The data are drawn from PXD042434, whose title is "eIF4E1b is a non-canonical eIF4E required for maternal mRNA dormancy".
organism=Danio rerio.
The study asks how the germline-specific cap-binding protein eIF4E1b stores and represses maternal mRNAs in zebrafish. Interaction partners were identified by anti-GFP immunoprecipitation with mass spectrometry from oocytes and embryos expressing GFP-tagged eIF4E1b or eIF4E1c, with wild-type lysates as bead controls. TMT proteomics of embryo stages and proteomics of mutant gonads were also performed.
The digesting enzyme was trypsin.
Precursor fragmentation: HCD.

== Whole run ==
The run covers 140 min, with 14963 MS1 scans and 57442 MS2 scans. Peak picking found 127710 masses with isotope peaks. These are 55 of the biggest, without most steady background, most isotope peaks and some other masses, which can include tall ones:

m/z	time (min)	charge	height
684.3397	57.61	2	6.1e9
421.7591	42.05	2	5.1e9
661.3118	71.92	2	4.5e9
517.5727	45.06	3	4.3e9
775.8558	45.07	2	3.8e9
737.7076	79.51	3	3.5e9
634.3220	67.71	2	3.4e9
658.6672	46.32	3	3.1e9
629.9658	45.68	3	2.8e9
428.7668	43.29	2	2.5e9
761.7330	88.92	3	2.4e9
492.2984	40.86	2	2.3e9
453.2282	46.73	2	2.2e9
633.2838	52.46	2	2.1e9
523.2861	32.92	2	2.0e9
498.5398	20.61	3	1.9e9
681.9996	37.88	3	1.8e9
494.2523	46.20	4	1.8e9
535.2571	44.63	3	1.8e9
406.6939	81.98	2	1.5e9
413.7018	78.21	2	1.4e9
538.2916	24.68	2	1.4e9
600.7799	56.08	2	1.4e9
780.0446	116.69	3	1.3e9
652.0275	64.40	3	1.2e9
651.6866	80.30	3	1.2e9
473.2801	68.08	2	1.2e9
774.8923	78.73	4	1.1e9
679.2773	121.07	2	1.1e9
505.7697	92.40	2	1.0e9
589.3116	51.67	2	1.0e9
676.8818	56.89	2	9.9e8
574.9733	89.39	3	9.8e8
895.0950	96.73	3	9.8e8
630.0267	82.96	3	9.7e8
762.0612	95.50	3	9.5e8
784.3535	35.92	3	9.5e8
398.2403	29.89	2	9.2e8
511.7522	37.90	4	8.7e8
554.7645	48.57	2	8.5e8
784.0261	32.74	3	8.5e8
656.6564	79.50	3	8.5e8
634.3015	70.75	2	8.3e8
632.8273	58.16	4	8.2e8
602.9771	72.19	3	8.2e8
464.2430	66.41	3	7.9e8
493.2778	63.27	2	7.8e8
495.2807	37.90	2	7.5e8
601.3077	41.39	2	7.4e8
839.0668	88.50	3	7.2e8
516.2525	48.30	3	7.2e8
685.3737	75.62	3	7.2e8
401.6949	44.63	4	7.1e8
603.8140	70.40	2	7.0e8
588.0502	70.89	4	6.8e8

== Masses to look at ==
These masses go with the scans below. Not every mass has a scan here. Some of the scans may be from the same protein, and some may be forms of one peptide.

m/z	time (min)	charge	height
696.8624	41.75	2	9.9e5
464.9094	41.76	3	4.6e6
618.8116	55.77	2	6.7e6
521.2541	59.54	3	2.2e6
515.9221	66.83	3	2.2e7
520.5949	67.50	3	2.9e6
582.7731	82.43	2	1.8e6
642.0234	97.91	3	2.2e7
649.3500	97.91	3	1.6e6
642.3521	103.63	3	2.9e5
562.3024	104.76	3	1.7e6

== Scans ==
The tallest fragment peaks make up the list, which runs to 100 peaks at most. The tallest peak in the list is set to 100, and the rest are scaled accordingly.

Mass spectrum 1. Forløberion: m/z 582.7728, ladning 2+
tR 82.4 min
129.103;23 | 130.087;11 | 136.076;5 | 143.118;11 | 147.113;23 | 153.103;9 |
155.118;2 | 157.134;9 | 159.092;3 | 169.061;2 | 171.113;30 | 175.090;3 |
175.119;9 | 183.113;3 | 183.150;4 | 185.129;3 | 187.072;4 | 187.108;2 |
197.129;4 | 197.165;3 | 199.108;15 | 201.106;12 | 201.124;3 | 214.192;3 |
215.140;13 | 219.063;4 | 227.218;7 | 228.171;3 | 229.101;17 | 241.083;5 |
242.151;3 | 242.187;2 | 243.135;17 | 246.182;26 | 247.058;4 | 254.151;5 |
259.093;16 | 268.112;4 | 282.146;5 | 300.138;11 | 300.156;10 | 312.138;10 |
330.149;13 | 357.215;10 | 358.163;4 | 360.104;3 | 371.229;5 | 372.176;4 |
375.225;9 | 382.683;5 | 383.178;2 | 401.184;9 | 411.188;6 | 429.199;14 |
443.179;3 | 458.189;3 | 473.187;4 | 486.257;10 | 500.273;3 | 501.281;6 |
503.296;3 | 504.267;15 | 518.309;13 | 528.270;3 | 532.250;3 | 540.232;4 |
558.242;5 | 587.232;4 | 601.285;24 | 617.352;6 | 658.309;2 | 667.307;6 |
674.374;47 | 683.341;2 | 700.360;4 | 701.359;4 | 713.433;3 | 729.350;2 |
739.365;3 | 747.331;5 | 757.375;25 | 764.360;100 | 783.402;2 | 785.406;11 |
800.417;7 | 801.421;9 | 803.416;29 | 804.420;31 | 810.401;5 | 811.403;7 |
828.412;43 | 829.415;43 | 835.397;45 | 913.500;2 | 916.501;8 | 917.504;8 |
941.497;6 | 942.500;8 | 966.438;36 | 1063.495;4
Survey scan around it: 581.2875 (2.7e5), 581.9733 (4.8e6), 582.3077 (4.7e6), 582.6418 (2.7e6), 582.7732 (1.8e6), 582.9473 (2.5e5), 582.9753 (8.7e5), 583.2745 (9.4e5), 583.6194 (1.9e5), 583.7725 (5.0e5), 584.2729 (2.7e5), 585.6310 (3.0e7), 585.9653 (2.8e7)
Ions assigned:
175.119 → y1
518.309 → y4
667.307 → y5
764.360 → y6
382.683 → y6++
835.397 → y7
966.438 → y8
1063.495 → y9
532.250 → y9++
199.108 → b2
330.149 → b3
401.184 → b4
501.281 → y4-NH3
747.331 → y6-NH3
312.138 → b3-H2O
383.178 → b4-H2O
171.113 → a2
300.138 → int(PMA)
443.179 → int(PC[+45.9877]PV)
Ranking:
#1 TPMAPC[+45.9877]PVFR (probable, 90%)
Source protein: PAT1 homolog 2 (patl2, E7FAC4)

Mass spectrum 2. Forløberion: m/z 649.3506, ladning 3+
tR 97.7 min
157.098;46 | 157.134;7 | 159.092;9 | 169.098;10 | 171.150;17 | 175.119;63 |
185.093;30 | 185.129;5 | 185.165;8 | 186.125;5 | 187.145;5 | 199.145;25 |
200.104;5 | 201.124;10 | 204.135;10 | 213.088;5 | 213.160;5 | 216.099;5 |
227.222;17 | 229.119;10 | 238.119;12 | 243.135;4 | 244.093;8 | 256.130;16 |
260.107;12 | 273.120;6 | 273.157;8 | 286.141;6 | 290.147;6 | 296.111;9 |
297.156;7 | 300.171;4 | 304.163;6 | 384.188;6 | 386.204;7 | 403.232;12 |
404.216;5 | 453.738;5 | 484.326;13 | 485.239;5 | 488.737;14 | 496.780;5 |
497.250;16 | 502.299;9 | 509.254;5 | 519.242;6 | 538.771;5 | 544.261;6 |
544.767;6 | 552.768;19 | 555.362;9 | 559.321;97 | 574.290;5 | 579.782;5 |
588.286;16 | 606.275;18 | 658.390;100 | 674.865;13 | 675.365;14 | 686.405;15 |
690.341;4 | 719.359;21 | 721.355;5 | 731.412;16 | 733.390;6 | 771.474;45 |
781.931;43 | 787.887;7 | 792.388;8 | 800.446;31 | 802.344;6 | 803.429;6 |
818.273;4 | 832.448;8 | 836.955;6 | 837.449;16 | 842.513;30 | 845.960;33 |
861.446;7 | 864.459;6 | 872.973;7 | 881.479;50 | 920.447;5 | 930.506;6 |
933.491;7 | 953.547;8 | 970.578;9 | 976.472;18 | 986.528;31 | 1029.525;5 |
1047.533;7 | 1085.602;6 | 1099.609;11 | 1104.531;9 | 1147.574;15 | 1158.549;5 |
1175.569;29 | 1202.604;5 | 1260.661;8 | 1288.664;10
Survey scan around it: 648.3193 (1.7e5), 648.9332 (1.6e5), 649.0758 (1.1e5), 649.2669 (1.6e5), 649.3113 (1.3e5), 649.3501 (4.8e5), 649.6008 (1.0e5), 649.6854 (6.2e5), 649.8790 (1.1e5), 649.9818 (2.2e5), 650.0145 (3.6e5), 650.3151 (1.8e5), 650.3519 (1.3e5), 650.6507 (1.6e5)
Ions assigned: no assignments
Ranking: unknown

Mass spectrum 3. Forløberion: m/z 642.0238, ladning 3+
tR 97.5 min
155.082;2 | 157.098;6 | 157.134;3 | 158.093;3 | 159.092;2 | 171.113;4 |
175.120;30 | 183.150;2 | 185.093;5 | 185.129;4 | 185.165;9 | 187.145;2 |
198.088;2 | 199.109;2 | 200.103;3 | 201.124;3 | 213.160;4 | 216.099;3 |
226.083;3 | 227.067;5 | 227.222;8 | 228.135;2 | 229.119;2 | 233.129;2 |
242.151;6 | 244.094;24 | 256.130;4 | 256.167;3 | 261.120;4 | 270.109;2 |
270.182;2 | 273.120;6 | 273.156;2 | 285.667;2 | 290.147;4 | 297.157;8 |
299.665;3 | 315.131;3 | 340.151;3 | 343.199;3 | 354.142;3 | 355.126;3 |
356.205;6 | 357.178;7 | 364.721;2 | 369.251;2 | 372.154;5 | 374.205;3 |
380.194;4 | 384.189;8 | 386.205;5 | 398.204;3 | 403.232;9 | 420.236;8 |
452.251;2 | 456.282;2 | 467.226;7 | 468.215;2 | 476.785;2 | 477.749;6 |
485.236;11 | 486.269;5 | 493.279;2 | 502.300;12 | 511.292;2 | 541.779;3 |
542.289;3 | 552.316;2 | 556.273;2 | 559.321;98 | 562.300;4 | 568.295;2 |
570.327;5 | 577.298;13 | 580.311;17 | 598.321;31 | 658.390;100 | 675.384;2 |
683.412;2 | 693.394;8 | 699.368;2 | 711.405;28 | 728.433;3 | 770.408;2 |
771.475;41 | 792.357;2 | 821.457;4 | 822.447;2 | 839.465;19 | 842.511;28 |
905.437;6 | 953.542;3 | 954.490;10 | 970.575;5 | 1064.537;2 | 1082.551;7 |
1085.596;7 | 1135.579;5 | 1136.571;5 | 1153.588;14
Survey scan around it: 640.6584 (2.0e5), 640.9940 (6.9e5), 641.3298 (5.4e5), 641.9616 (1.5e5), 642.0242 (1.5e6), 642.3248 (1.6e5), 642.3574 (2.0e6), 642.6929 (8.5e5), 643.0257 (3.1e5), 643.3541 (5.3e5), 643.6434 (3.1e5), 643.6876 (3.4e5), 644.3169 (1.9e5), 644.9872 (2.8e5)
Ions assigned:
175.120 → y1
290.147 → y2
403.232 → y3
502.300 → y4
559.321 → y5
658.390 → y6
771.475 → y7
842.511 → y8
970.575 → y9
1085.596 → y10
185.093 → b2
256.130 → b3
384.189 → b4
485.236 → b5
598.321 → b6
711.405 → b7
839.465 → b8
954.490 → b9
1082.551 → b10
1153.588 → b11
158.093 → y1-NH3
273.120 → y2-NH3
386.205 → y3-NH3
953.542 → y9-NH3
476.785 → y9-H2O++
467.226 → b5-H2O
468.215 → b5-NH3
580.311 → b6-H2O
693.394 → b7-H2O
821.457 → b8-H2O
1064.537 → b10-H2O
1135.579 → b11-H2O
1136.571 → b11-NH3
157.098 → a2
228.135 → a3
570.327 → a6
683.412 → a7
157.134 → int(AI-CO)
185.129 → int(AI)
185.165 → int(IV-CO)
200.103 → int(AQ)
201.124 → int(ID-CO)
213.160 → int(IV)
216.099 → int(QD-CO)
229.119 → int(ID)
242.151 → int(LQ)
244.094 → int(QD)
256.167 → int(VGV)
270.182 → int(IVG)
297.157 → int(PAQ)
315.131 → int(DQA)
343.199 → int(QTI)
357.178 → int(LQD)
369.251 → int(IVGV)
372.154 → int(QDQ)
398.204 → int(PAQT)
456.282 → int(QTIL)
511.292 → int(PAQTI)
Ranking:
#1 SPAQTILQDQAIVGVIDR (confident, 98%)
Source protein: PAT1 homolog 2 (patl2, E7FAC4)

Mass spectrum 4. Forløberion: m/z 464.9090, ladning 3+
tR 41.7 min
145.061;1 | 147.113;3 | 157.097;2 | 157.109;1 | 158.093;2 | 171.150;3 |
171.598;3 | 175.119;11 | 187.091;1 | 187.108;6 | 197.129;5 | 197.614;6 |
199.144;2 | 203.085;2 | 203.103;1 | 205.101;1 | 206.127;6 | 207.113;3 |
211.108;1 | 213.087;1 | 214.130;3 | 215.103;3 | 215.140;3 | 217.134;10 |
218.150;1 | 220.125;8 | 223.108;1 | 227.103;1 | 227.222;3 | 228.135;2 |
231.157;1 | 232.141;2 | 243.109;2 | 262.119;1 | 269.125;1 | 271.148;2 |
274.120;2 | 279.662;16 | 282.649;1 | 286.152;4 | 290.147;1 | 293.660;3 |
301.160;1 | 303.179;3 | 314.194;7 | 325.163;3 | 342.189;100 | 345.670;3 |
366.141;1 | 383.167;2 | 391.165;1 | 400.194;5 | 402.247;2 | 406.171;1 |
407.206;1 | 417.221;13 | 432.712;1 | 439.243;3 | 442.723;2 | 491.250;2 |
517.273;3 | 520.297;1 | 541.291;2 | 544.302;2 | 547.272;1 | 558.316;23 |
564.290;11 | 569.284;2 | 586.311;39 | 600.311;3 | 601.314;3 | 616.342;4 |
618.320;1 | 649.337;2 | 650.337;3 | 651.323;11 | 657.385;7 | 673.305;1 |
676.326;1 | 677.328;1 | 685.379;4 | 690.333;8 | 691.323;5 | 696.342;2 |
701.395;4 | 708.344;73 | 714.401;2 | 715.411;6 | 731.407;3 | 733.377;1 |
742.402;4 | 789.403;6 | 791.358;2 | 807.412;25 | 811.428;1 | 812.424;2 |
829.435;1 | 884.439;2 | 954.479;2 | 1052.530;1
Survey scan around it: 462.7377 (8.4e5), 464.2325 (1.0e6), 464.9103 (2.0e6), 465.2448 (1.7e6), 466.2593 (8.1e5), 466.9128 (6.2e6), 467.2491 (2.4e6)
Ions assigned:
175.119 → y1
303.179 → y2
417.221 → y3
564.290 → y4
282.649 → y4++
651.323 → y5
708.344 → y6
807.412 → y7
954.479 → y8
214.130 → b2
342.189 → b3
171.598 → b3++
439.243 → b4
220.125 → b4++
586.311 → b5
293.660 → b5++
685.379 → b6
742.402 → b7
829.435 → b8
157.109 → y1-H2O
158.093 → y1-NH3
286.152 → y2-NH3
400.194 → y3-NH3
690.333 → y6-H2O
691.323 → y6-NH3
345.670 → y6-H2O++
789.403 → y7-H2O
325.163 → b3-NH3
569.284 → b5-NH3
811.428 → b8-H2O
314.194 → a3
558.316 → a5
657.385 → a6
714.401 → a7
145.061 → int(GS)
157.097 → int(VG)
243.109 → int(NQ)
262.119 → int(FN)
406.171 → int(GSFN)
Ranking:
#1 RGQPFVGSFNQR (confident, 99%)
Source protein: PAT1 homolog 2 (patl2, E7FAC4)

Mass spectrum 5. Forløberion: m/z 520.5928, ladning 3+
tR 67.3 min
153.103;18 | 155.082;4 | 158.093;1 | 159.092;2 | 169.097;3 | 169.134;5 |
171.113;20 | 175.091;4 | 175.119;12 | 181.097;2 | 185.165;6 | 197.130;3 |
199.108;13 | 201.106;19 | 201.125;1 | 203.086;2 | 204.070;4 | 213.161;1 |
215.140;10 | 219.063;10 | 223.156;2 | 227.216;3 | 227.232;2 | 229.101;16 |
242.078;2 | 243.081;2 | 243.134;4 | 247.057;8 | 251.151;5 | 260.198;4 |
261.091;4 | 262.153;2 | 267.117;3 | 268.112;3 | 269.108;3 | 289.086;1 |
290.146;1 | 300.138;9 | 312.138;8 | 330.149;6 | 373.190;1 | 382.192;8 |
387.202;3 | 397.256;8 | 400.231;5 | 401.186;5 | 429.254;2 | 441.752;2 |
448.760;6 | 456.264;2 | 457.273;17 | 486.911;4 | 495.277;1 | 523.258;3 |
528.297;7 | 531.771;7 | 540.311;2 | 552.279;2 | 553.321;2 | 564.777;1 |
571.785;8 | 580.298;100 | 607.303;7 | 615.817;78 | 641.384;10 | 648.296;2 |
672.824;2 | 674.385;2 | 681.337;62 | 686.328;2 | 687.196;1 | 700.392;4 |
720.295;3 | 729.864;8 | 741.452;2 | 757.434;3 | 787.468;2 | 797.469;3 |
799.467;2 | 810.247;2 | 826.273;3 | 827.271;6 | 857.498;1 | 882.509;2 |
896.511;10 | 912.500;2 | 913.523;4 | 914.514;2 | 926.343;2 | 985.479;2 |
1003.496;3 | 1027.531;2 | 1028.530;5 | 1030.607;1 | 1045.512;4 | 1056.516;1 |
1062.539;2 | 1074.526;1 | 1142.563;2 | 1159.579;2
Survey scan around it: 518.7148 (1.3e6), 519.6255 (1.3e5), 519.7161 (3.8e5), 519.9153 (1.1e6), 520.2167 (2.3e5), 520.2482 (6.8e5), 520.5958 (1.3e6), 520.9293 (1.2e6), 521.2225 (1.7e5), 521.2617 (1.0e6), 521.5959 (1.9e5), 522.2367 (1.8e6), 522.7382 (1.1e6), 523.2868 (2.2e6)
Ions assigned:
175.119 → y1
400.231 → y3
457.273 → y7++
1062.539 → y8
531.771 → y8++
1159.579 → y9
580.298 → y9++
615.817 → y10++
681.337 → y11++
729.864 → y12++
486.911 → y12+++
199.108 → b2
330.149 → b3
401.186 → b4
158.093 → y1-NH3
553.321 → y4-NH3
700.392 → y5-NH3
896.511 → y7-NH3
448.760 → y7-NH3++
1045.512 → y8-NH3
523.258 → y8-NH3++
1142.563 → y9-NH3
571.785 → y9-NH3++
607.303 → y10-NH3++
672.824 → y11-NH3++
181.097 → b2-H2O
312.138 → b3-H2O
171.113 → a2
373.190 → a4
169.097 → int(AP)
169.134 → int(PV-CO)
175.091 → int(MA-CO)
197.130 → int(PV)
201.106 → int(PM-CO)
203.086 → int(MA)
219.063 → int(PC[+45.9877]-CO)
229.101 → int(PM)
247.057 → int(PC[+45.9877])
300.138 → int(PMA)
Ranking:
#1 TPMAPC[+45.9877]PVFR[+14.0157]PQR (possible, 40%)
#2 anything else (possible, 60%)
Source protein: PAT1 homolog 2 (patl2, E7FAC4), if the peptide is right

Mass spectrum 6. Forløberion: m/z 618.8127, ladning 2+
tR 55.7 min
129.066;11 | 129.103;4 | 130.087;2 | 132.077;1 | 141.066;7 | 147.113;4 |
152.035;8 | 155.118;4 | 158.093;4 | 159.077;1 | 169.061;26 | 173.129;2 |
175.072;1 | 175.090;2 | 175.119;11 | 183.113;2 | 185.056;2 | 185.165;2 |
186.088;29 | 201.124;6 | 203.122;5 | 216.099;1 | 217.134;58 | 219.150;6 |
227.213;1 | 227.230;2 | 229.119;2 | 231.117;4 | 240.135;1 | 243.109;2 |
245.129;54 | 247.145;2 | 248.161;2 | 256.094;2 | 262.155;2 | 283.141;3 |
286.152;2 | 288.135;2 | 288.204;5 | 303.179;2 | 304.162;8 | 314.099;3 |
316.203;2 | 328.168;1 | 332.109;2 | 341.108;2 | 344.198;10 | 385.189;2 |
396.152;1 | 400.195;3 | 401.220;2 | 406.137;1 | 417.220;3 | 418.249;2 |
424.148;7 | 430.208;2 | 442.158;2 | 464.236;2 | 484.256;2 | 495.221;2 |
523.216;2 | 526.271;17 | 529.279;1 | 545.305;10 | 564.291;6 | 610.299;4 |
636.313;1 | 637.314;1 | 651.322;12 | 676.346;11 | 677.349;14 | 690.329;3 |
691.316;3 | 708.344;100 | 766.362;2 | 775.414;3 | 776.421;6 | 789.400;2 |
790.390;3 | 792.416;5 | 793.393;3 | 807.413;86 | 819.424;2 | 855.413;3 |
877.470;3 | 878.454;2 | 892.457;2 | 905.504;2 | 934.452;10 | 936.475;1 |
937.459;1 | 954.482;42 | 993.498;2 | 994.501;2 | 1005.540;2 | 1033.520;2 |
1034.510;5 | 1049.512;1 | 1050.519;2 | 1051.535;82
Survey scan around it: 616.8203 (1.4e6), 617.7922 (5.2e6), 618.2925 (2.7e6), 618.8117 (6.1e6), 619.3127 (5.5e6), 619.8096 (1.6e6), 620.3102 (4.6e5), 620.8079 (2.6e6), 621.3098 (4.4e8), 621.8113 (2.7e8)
Relative to scan 4, the neutral mass is about 156.09 Da lighter. Recurring here: that scan's y1, y2, y3, y4, y5, y6, y7 and y8. Shifted by that mass: scan 4's b4 to 283.141 (b3 here), b5 to 430.208 (b4 here), b6 to 529.279 (b5 here).
Ions assigned:
175.119 → y1
303.179 → y2
417.220 → y3
564.291 → y4
651.322 → y5
708.344 → y6
807.413 → y7
954.482 → y8
1051.535 → y9
526.271 → y9++
186.088 → b2
283.141 → b3
430.208 → b4
529.279 → b5
934.452 → b9
286.152 → y2-NH3
400.195 → y3-NH3
690.329 → y6-H2O
691.316 → y6-NH3
789.400 → y7-H2O
790.390 → y7-NH3
936.475 → y8-H2O
937.459 → y8-NH3
1033.520 → y9-H2O
1034.510 → y9-NH3
169.061 → b2-NH3
158.093 → a2
610.299 → parent-NH3++
217.134 → int(PF-CO)
219.150 → int(FV-CO)
243.109 → int(NQ)
245.129 → int(PF)
247.145 → int(FV)
344.198 → int(PFV)
401.220 → int(PFVG)
Ranking:
#1 GQPFVGSFNQR (confident, 99%)
Source protein: PAT1 homolog 2 (patl2, E7FAC4)

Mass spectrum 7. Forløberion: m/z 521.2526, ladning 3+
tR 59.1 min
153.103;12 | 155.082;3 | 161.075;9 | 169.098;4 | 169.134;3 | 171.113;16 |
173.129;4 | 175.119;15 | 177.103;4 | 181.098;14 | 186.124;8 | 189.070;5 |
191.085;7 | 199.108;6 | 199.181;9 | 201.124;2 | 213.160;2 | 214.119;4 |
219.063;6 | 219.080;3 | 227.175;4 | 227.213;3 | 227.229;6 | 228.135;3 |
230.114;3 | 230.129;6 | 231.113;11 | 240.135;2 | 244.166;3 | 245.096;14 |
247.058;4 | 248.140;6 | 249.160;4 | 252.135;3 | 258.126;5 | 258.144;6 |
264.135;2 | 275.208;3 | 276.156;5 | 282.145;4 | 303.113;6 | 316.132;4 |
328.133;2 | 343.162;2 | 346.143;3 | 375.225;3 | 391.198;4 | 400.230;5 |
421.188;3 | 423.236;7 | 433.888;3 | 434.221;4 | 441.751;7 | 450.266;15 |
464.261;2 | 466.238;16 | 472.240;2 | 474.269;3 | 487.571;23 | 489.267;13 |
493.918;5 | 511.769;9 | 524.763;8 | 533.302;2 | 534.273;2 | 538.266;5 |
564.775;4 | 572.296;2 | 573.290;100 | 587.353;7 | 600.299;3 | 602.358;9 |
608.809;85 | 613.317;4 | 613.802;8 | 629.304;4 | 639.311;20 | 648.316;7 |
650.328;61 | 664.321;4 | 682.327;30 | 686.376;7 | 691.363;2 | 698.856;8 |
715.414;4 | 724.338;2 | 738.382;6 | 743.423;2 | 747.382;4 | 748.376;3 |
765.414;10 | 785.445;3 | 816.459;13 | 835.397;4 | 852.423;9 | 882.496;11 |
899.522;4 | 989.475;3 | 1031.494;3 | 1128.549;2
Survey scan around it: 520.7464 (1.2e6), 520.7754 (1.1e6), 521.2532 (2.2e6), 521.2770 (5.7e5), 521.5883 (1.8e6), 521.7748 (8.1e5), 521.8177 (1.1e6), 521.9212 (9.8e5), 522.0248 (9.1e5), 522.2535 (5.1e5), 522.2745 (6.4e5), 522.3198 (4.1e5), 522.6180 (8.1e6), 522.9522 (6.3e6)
Ions assigned:
175.119 → y1
400.230 → y3
899.522 → y7
450.266 → y7++
524.763 → y8++
573.290 → y9++
608.809 → y10++
682.327 → y11++
487.571 → y12+++
199.108 → b2
346.143 → b3
686.376 → y5-NH3
785.445 → y6-NH3
882.496 → y7-NH3
441.751 → y7-NH3++
1031.494 → y8-NH3
1128.549 → y9-NH3
564.775 → y9-NH3++
600.299 → y10-NH3++
650.328 → y11-CH4SO++
181.098 → b2-H2O
282.145 → b3-CH4SO
328.133 → b3-H2O
171.113 → a2
169.098 → int(AP)
191.085 → int(M[+15.9949]A-CO)
219.063 → int(PC[+45.9877]-CO)
219.080 → int(M[+15.9949]A)
245.096 → int(PM[+15.9949])
247.058 → int(PC[+45.9877])
316.132 → int(PM[+15.9949]A)
Ranking:
#1 TPM[+15.9949]APC[+45.9877]PVFRPQR (probable, 90%)
Source protein: PAT1 homolog 2 (patl2, E7FAC4)

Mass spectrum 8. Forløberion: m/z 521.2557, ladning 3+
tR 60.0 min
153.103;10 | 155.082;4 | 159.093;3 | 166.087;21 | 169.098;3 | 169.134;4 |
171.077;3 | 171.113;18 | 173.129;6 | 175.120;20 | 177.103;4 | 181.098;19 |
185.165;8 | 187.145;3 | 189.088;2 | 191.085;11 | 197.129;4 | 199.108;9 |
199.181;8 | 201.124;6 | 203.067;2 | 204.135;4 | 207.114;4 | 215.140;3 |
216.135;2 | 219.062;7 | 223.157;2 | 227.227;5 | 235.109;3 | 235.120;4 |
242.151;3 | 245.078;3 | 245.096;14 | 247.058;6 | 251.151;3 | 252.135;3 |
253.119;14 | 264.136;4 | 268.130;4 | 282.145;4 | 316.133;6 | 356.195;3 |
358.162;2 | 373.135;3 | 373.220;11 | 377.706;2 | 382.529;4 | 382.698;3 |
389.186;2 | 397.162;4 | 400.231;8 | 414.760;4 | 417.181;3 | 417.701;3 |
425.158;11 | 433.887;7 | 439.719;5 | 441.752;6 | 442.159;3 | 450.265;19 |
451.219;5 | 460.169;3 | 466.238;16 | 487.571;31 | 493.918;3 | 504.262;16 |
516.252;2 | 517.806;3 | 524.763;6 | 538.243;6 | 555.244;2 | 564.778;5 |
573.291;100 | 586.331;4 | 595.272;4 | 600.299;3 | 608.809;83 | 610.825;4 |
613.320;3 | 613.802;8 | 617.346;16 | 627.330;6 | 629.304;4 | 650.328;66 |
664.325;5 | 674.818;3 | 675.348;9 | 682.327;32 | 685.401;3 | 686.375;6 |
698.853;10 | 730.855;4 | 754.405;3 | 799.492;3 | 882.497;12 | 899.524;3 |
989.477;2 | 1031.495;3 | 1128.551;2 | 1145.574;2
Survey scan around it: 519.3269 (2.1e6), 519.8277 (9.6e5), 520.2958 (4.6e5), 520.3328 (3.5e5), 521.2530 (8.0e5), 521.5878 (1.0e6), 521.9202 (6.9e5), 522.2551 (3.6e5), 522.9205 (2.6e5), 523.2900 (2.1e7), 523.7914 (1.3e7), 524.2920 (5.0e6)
Same precursor as scan 7. The peaks in common include that scan's y3, y7, y7++, y8++, y9++, y10++, y11++ and y12+++.
Ions assigned:
175.120 → y1
400.231 → y3
899.524 → y7
450.265 → y7++
524.763 → y8++
1145.574 → y9
573.291 → y9++
608.809 → y10++
682.327 → y11++
730.855 → y12++
487.571 → y12+++
199.108 → b2
417.181 → b4
686.375 → y5-NH3
882.497 → y7-NH3
441.752 → y7-NH3++
1031.495 → y8-NH3
516.252 → y8-NH3++
1128.551 → y9-NH3
564.778 → y9-NH3++
600.299 → y10-NH3++
650.328 → y11-CH4SO++
698.853 → y12-CH4SO++
181.098 → b2-H2O
282.145 → b3-CH4SO
171.113 → a2
389.186 → a4
169.098 → int(AP)
169.134 → int(PV-CO)
197.129 → int(PV)
219.062 → int(PC[+45.9877]-CO)
245.096 → int(PM[+15.9949])
247.058 → int(PC[+45.9877])
316.133 → int(PM[+15.9949]A)
Ranking:
#1 TPM[+15.9949]APC[+45.9877]PVFRPQR (probable, 90%)
Source protein: PAT1 homolog 2 (patl2, E7FAC4)

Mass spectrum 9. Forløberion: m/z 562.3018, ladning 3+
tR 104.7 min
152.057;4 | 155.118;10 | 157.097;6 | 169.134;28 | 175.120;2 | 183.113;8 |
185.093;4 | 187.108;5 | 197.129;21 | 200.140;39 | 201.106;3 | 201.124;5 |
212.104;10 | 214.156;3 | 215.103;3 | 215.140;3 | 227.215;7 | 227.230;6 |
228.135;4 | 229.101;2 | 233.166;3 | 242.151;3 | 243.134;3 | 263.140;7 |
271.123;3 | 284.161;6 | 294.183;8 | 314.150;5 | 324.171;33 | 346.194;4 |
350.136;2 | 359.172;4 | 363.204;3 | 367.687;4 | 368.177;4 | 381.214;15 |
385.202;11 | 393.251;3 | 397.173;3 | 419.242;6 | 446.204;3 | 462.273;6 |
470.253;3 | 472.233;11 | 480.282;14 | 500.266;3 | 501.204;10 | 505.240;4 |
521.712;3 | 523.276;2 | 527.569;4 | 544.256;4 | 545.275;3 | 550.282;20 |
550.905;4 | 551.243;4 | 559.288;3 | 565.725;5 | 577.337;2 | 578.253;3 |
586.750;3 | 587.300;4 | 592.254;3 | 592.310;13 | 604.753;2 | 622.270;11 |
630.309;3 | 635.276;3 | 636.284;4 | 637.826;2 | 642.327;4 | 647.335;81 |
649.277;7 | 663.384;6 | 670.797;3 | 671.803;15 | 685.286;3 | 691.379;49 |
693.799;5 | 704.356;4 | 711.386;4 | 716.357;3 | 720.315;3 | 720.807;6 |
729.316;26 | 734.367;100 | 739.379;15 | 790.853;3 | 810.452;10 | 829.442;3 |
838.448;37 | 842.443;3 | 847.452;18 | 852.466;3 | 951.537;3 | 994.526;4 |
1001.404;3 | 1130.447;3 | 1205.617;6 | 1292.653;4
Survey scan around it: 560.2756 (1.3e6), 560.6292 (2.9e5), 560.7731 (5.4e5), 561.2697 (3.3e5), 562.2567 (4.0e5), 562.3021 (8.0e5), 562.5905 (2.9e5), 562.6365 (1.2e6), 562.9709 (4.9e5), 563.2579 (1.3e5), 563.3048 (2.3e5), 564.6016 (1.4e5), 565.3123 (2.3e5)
Ions assigned:
263.140 → y2
419.242 → y3
550.282 → y4
647.335 → y5
324.171 → y5++
734.367 → y6
367.687 → y6++
847.452 → y7
994.526 → y8
1205.617 → y10
1292.653 → y11
197.129 → b2
294.183 → b3
393.251 → b4
480.282 → b5
577.337 → b6
691.379 → b7
838.448 → b8
951.537 → b9
630.309 → y5-NH3
716.357 → y6-H2O
359.172 → y6-NH3++
829.442 → y7-H2O
637.826 → y11-H2O++
462.273 → b5-H2O
169.134 → a2
663.384 → a7
810.452 → a8
157.097 → int(SP-CO)
183.113 → int(LS-H2O)
185.093 → int(SP)
187.108 → int(VS)
201.106 → int(PM-CO)
201.124 → int(LS)
212.104 → int(PN)
229.101 → int(PM)
284.161 → int(PVS)
381.214 → int(PPVS)
385.202 → int(PMR)
446.204 → int(SPNF)
472.233 → int(SPMR)
559.288 → int(PNFLS)
592.310 → int(PPVSPN)
642.327 → int(PVSPNF)
Ranking:
#1 VPPVSPNFLSPMRPF (confident, 98%)
Source protein: PAT1 homolog 2 (patl2, E7FAC4)

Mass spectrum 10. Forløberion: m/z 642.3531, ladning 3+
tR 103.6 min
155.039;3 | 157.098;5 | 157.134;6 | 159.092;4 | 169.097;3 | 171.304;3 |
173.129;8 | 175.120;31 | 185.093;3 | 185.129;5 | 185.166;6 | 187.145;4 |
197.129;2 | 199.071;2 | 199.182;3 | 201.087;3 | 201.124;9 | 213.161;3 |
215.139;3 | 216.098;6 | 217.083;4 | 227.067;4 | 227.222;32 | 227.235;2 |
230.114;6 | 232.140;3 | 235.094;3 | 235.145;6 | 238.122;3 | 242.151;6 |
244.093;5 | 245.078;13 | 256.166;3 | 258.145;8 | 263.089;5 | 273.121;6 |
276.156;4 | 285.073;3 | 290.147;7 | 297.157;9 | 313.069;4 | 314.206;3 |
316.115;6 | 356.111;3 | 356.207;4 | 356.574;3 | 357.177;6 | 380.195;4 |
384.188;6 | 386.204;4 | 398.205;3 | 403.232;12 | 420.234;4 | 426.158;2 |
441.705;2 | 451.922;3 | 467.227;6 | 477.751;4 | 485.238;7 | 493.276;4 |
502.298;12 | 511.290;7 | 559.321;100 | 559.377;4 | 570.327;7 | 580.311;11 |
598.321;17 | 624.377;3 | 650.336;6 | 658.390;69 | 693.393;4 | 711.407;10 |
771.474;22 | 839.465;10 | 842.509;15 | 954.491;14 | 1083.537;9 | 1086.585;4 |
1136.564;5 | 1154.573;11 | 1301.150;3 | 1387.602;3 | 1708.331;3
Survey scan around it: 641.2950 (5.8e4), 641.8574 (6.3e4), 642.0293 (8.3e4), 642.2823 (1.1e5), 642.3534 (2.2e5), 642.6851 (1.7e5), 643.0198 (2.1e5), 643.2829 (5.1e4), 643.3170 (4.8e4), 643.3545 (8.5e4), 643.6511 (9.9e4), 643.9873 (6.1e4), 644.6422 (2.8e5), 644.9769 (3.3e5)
Relative to scan 3, this peptide measures about 0.99 Da heavier. Recurring here: that scan's y1, y2, y3, y4, y5, y6, y7 and y8. Moved by the same mass: scan 3's b10 to 1083.537, b11 to 1154.573, y10 to 1086.585.
Ions assigned:
175.120 → y1
290.147 → y2
403.232 → y3
502.298 → y4
559.321 → y5
658.390 → y6
771.474 → y7
842.509 → y8
1086.585 → y10
185.093 → b2
384.188 → b4
485.238 → b5
598.321 → b6
711.407 → b7
839.465 → b8
954.491 → b9
1083.537 → b10
1154.573 → b11
273.121 → y2-NH3
386.204 → y3-NH3
238.122 → b3-H2O
467.227 → b5-H2O
580.311 → b6-H2O
693.393 → b7-H2O
1136.564 → b11-H2O
157.098 → a2
570.327 → a6
157.134 → int(AI-CO)
169.097 → int(PA)
185.129 → int(AI)
185.166 → int(IV-CO)
187.145 → int(TI-CO)
197.129 → int(TI-H2O)
201.087 → int(Q(+0.98)A)
213.161 → int(IV)
215.139 → int(TI)
216.098 → int(QD-CO)
217.083 → int(DQ(+0.98)-CO)
230.114 → int(QT)
242.151 → int(LQ)
244.093 → int(QD)
245.078 → int(DQ(+0.98))
256.166 → int(VGV)
297.157 → int(PAQ)
316.115 → int(DQ(+0.98)A)
357.177 → int(LQD)
398.205 → int(PAQT)
511.290 → int(PAQTI)
624.377 → int(PAQTIL)
Ranking:
#1 SPAQTILQDQ(+0.98)AIVGVIDR (confident, 98%)
Source protein: PAT1 homolog 2 (patl2, E7FAC4)

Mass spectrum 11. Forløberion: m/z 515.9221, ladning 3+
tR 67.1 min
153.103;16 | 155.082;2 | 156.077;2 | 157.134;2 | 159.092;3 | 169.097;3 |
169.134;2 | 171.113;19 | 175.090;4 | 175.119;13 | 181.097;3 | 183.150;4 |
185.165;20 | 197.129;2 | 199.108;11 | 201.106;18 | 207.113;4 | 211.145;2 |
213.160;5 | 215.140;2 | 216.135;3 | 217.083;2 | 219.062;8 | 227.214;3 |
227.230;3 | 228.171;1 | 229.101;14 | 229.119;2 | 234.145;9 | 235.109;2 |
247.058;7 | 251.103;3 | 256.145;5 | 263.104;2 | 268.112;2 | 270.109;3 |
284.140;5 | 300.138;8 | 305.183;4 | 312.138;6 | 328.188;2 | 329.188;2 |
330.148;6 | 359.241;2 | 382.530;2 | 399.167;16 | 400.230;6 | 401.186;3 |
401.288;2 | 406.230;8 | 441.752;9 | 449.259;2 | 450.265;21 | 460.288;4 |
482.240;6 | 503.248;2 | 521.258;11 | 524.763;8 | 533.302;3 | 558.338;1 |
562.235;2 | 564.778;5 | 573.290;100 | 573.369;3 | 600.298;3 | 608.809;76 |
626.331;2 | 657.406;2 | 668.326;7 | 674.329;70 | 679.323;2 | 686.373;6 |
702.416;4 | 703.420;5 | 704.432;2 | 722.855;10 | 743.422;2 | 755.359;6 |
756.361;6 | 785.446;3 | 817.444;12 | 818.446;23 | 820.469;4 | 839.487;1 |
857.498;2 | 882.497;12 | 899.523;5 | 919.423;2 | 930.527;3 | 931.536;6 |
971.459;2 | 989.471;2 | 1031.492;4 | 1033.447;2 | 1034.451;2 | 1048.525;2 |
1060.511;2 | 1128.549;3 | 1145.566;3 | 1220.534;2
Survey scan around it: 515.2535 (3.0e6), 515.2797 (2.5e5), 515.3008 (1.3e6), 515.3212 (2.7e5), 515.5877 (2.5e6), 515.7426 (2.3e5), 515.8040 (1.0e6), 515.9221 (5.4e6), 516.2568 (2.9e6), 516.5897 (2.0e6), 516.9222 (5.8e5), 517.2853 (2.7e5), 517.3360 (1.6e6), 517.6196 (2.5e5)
Compared with scan 7, the neutral mass is about 15.99 Da lighter. Shared peaks include scan 7's b2, y1, y3, y7, y7++, y8++, y9++ and y10++. Shifted by that mass, divided by the ion's charge: scan 7's b3 to 330.148, y11++ to 674.329, y12+++ to 482.240.
Ions assigned:
175.119 → y1
400.230 → y3
899.523 → y7
450.265 → y7++
1048.525 → y8
524.763 → y8++
1145.566 → y9
573.290 → y9++
608.809 → y10++
674.329 → y11++
722.855 → y12++
482.240 → y12+++
199.108 → b2
330.148 → b3
401.186 → b4
686.373 → y5-NH3
785.446 → y6-NH3
882.497 → y7-NH3
441.752 → y7-NH3++
1031.492 → y8-NH3
1128.549 → y9-NH3
564.778 → y9-NH3++
600.298 → y10-NH3++
181.097 → b2-H2O
312.138 → b3-H2O
171.113 → a2
169.097 → int(AP)
169.134 → int(PV-CO)
197.129 → int(PV)
201.106 → int(PM-CO)
219.062 → int(PC[+45.9877]-CO)
229.101 → int(PM)
247.058 → int(PC[+45.9877])
300.138 → int(PMA)
Ranking:
#1 TPMAPC[+45.9877]PVFRPQR (probable, 90%)
Source protein: PAT1 homolog 2 (patl2, E7FAC4)
Further peaks fit a co-eluting peptide: VLDELTLAR (2+), giving b2 213.160, b3 328.188, y3 359.241, y4 460.288, y5 573.369, y6 702.416, y7 817.444, y8 930.527

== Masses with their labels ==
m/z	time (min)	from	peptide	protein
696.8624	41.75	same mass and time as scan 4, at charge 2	RGQPFVGSFNQR	patl2
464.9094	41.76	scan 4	RGQPFVGSFNQR	patl2
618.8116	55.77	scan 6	GQPFVGSFNQR	patl2
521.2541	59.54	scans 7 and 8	TPM[+15.9949]APC[+45.9877]PVFRPQR	patl2
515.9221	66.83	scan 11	TPMAPC[+45.9877]PVFRPQR	patl2
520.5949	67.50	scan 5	TPMAPC[+45.9877]PVFR[+14.0157]PQR (only a guess)	patl2, if the peptide is right
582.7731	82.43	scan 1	TPMAPC[+45.9877]PVFR	patl2
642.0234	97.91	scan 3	SPAQTILQDQAIVGVIDR	patl2
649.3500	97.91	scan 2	unlabelled	-
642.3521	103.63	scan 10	SPAQTILQDQ(+0.98)AIVGVIDR	patl2
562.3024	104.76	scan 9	VPPVSPNFLSPMRPF	patl2

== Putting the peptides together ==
- Scans 1, 3, 4, 6, 7, 8, 9, 10 and 11: 6 peptides of PAT1 homolog 2 (patl2, E7FAC4). These scans cover residues 188-205, 211-225, 232-243 and 251-263 of its 714 residues. Scan 5 may belong here too.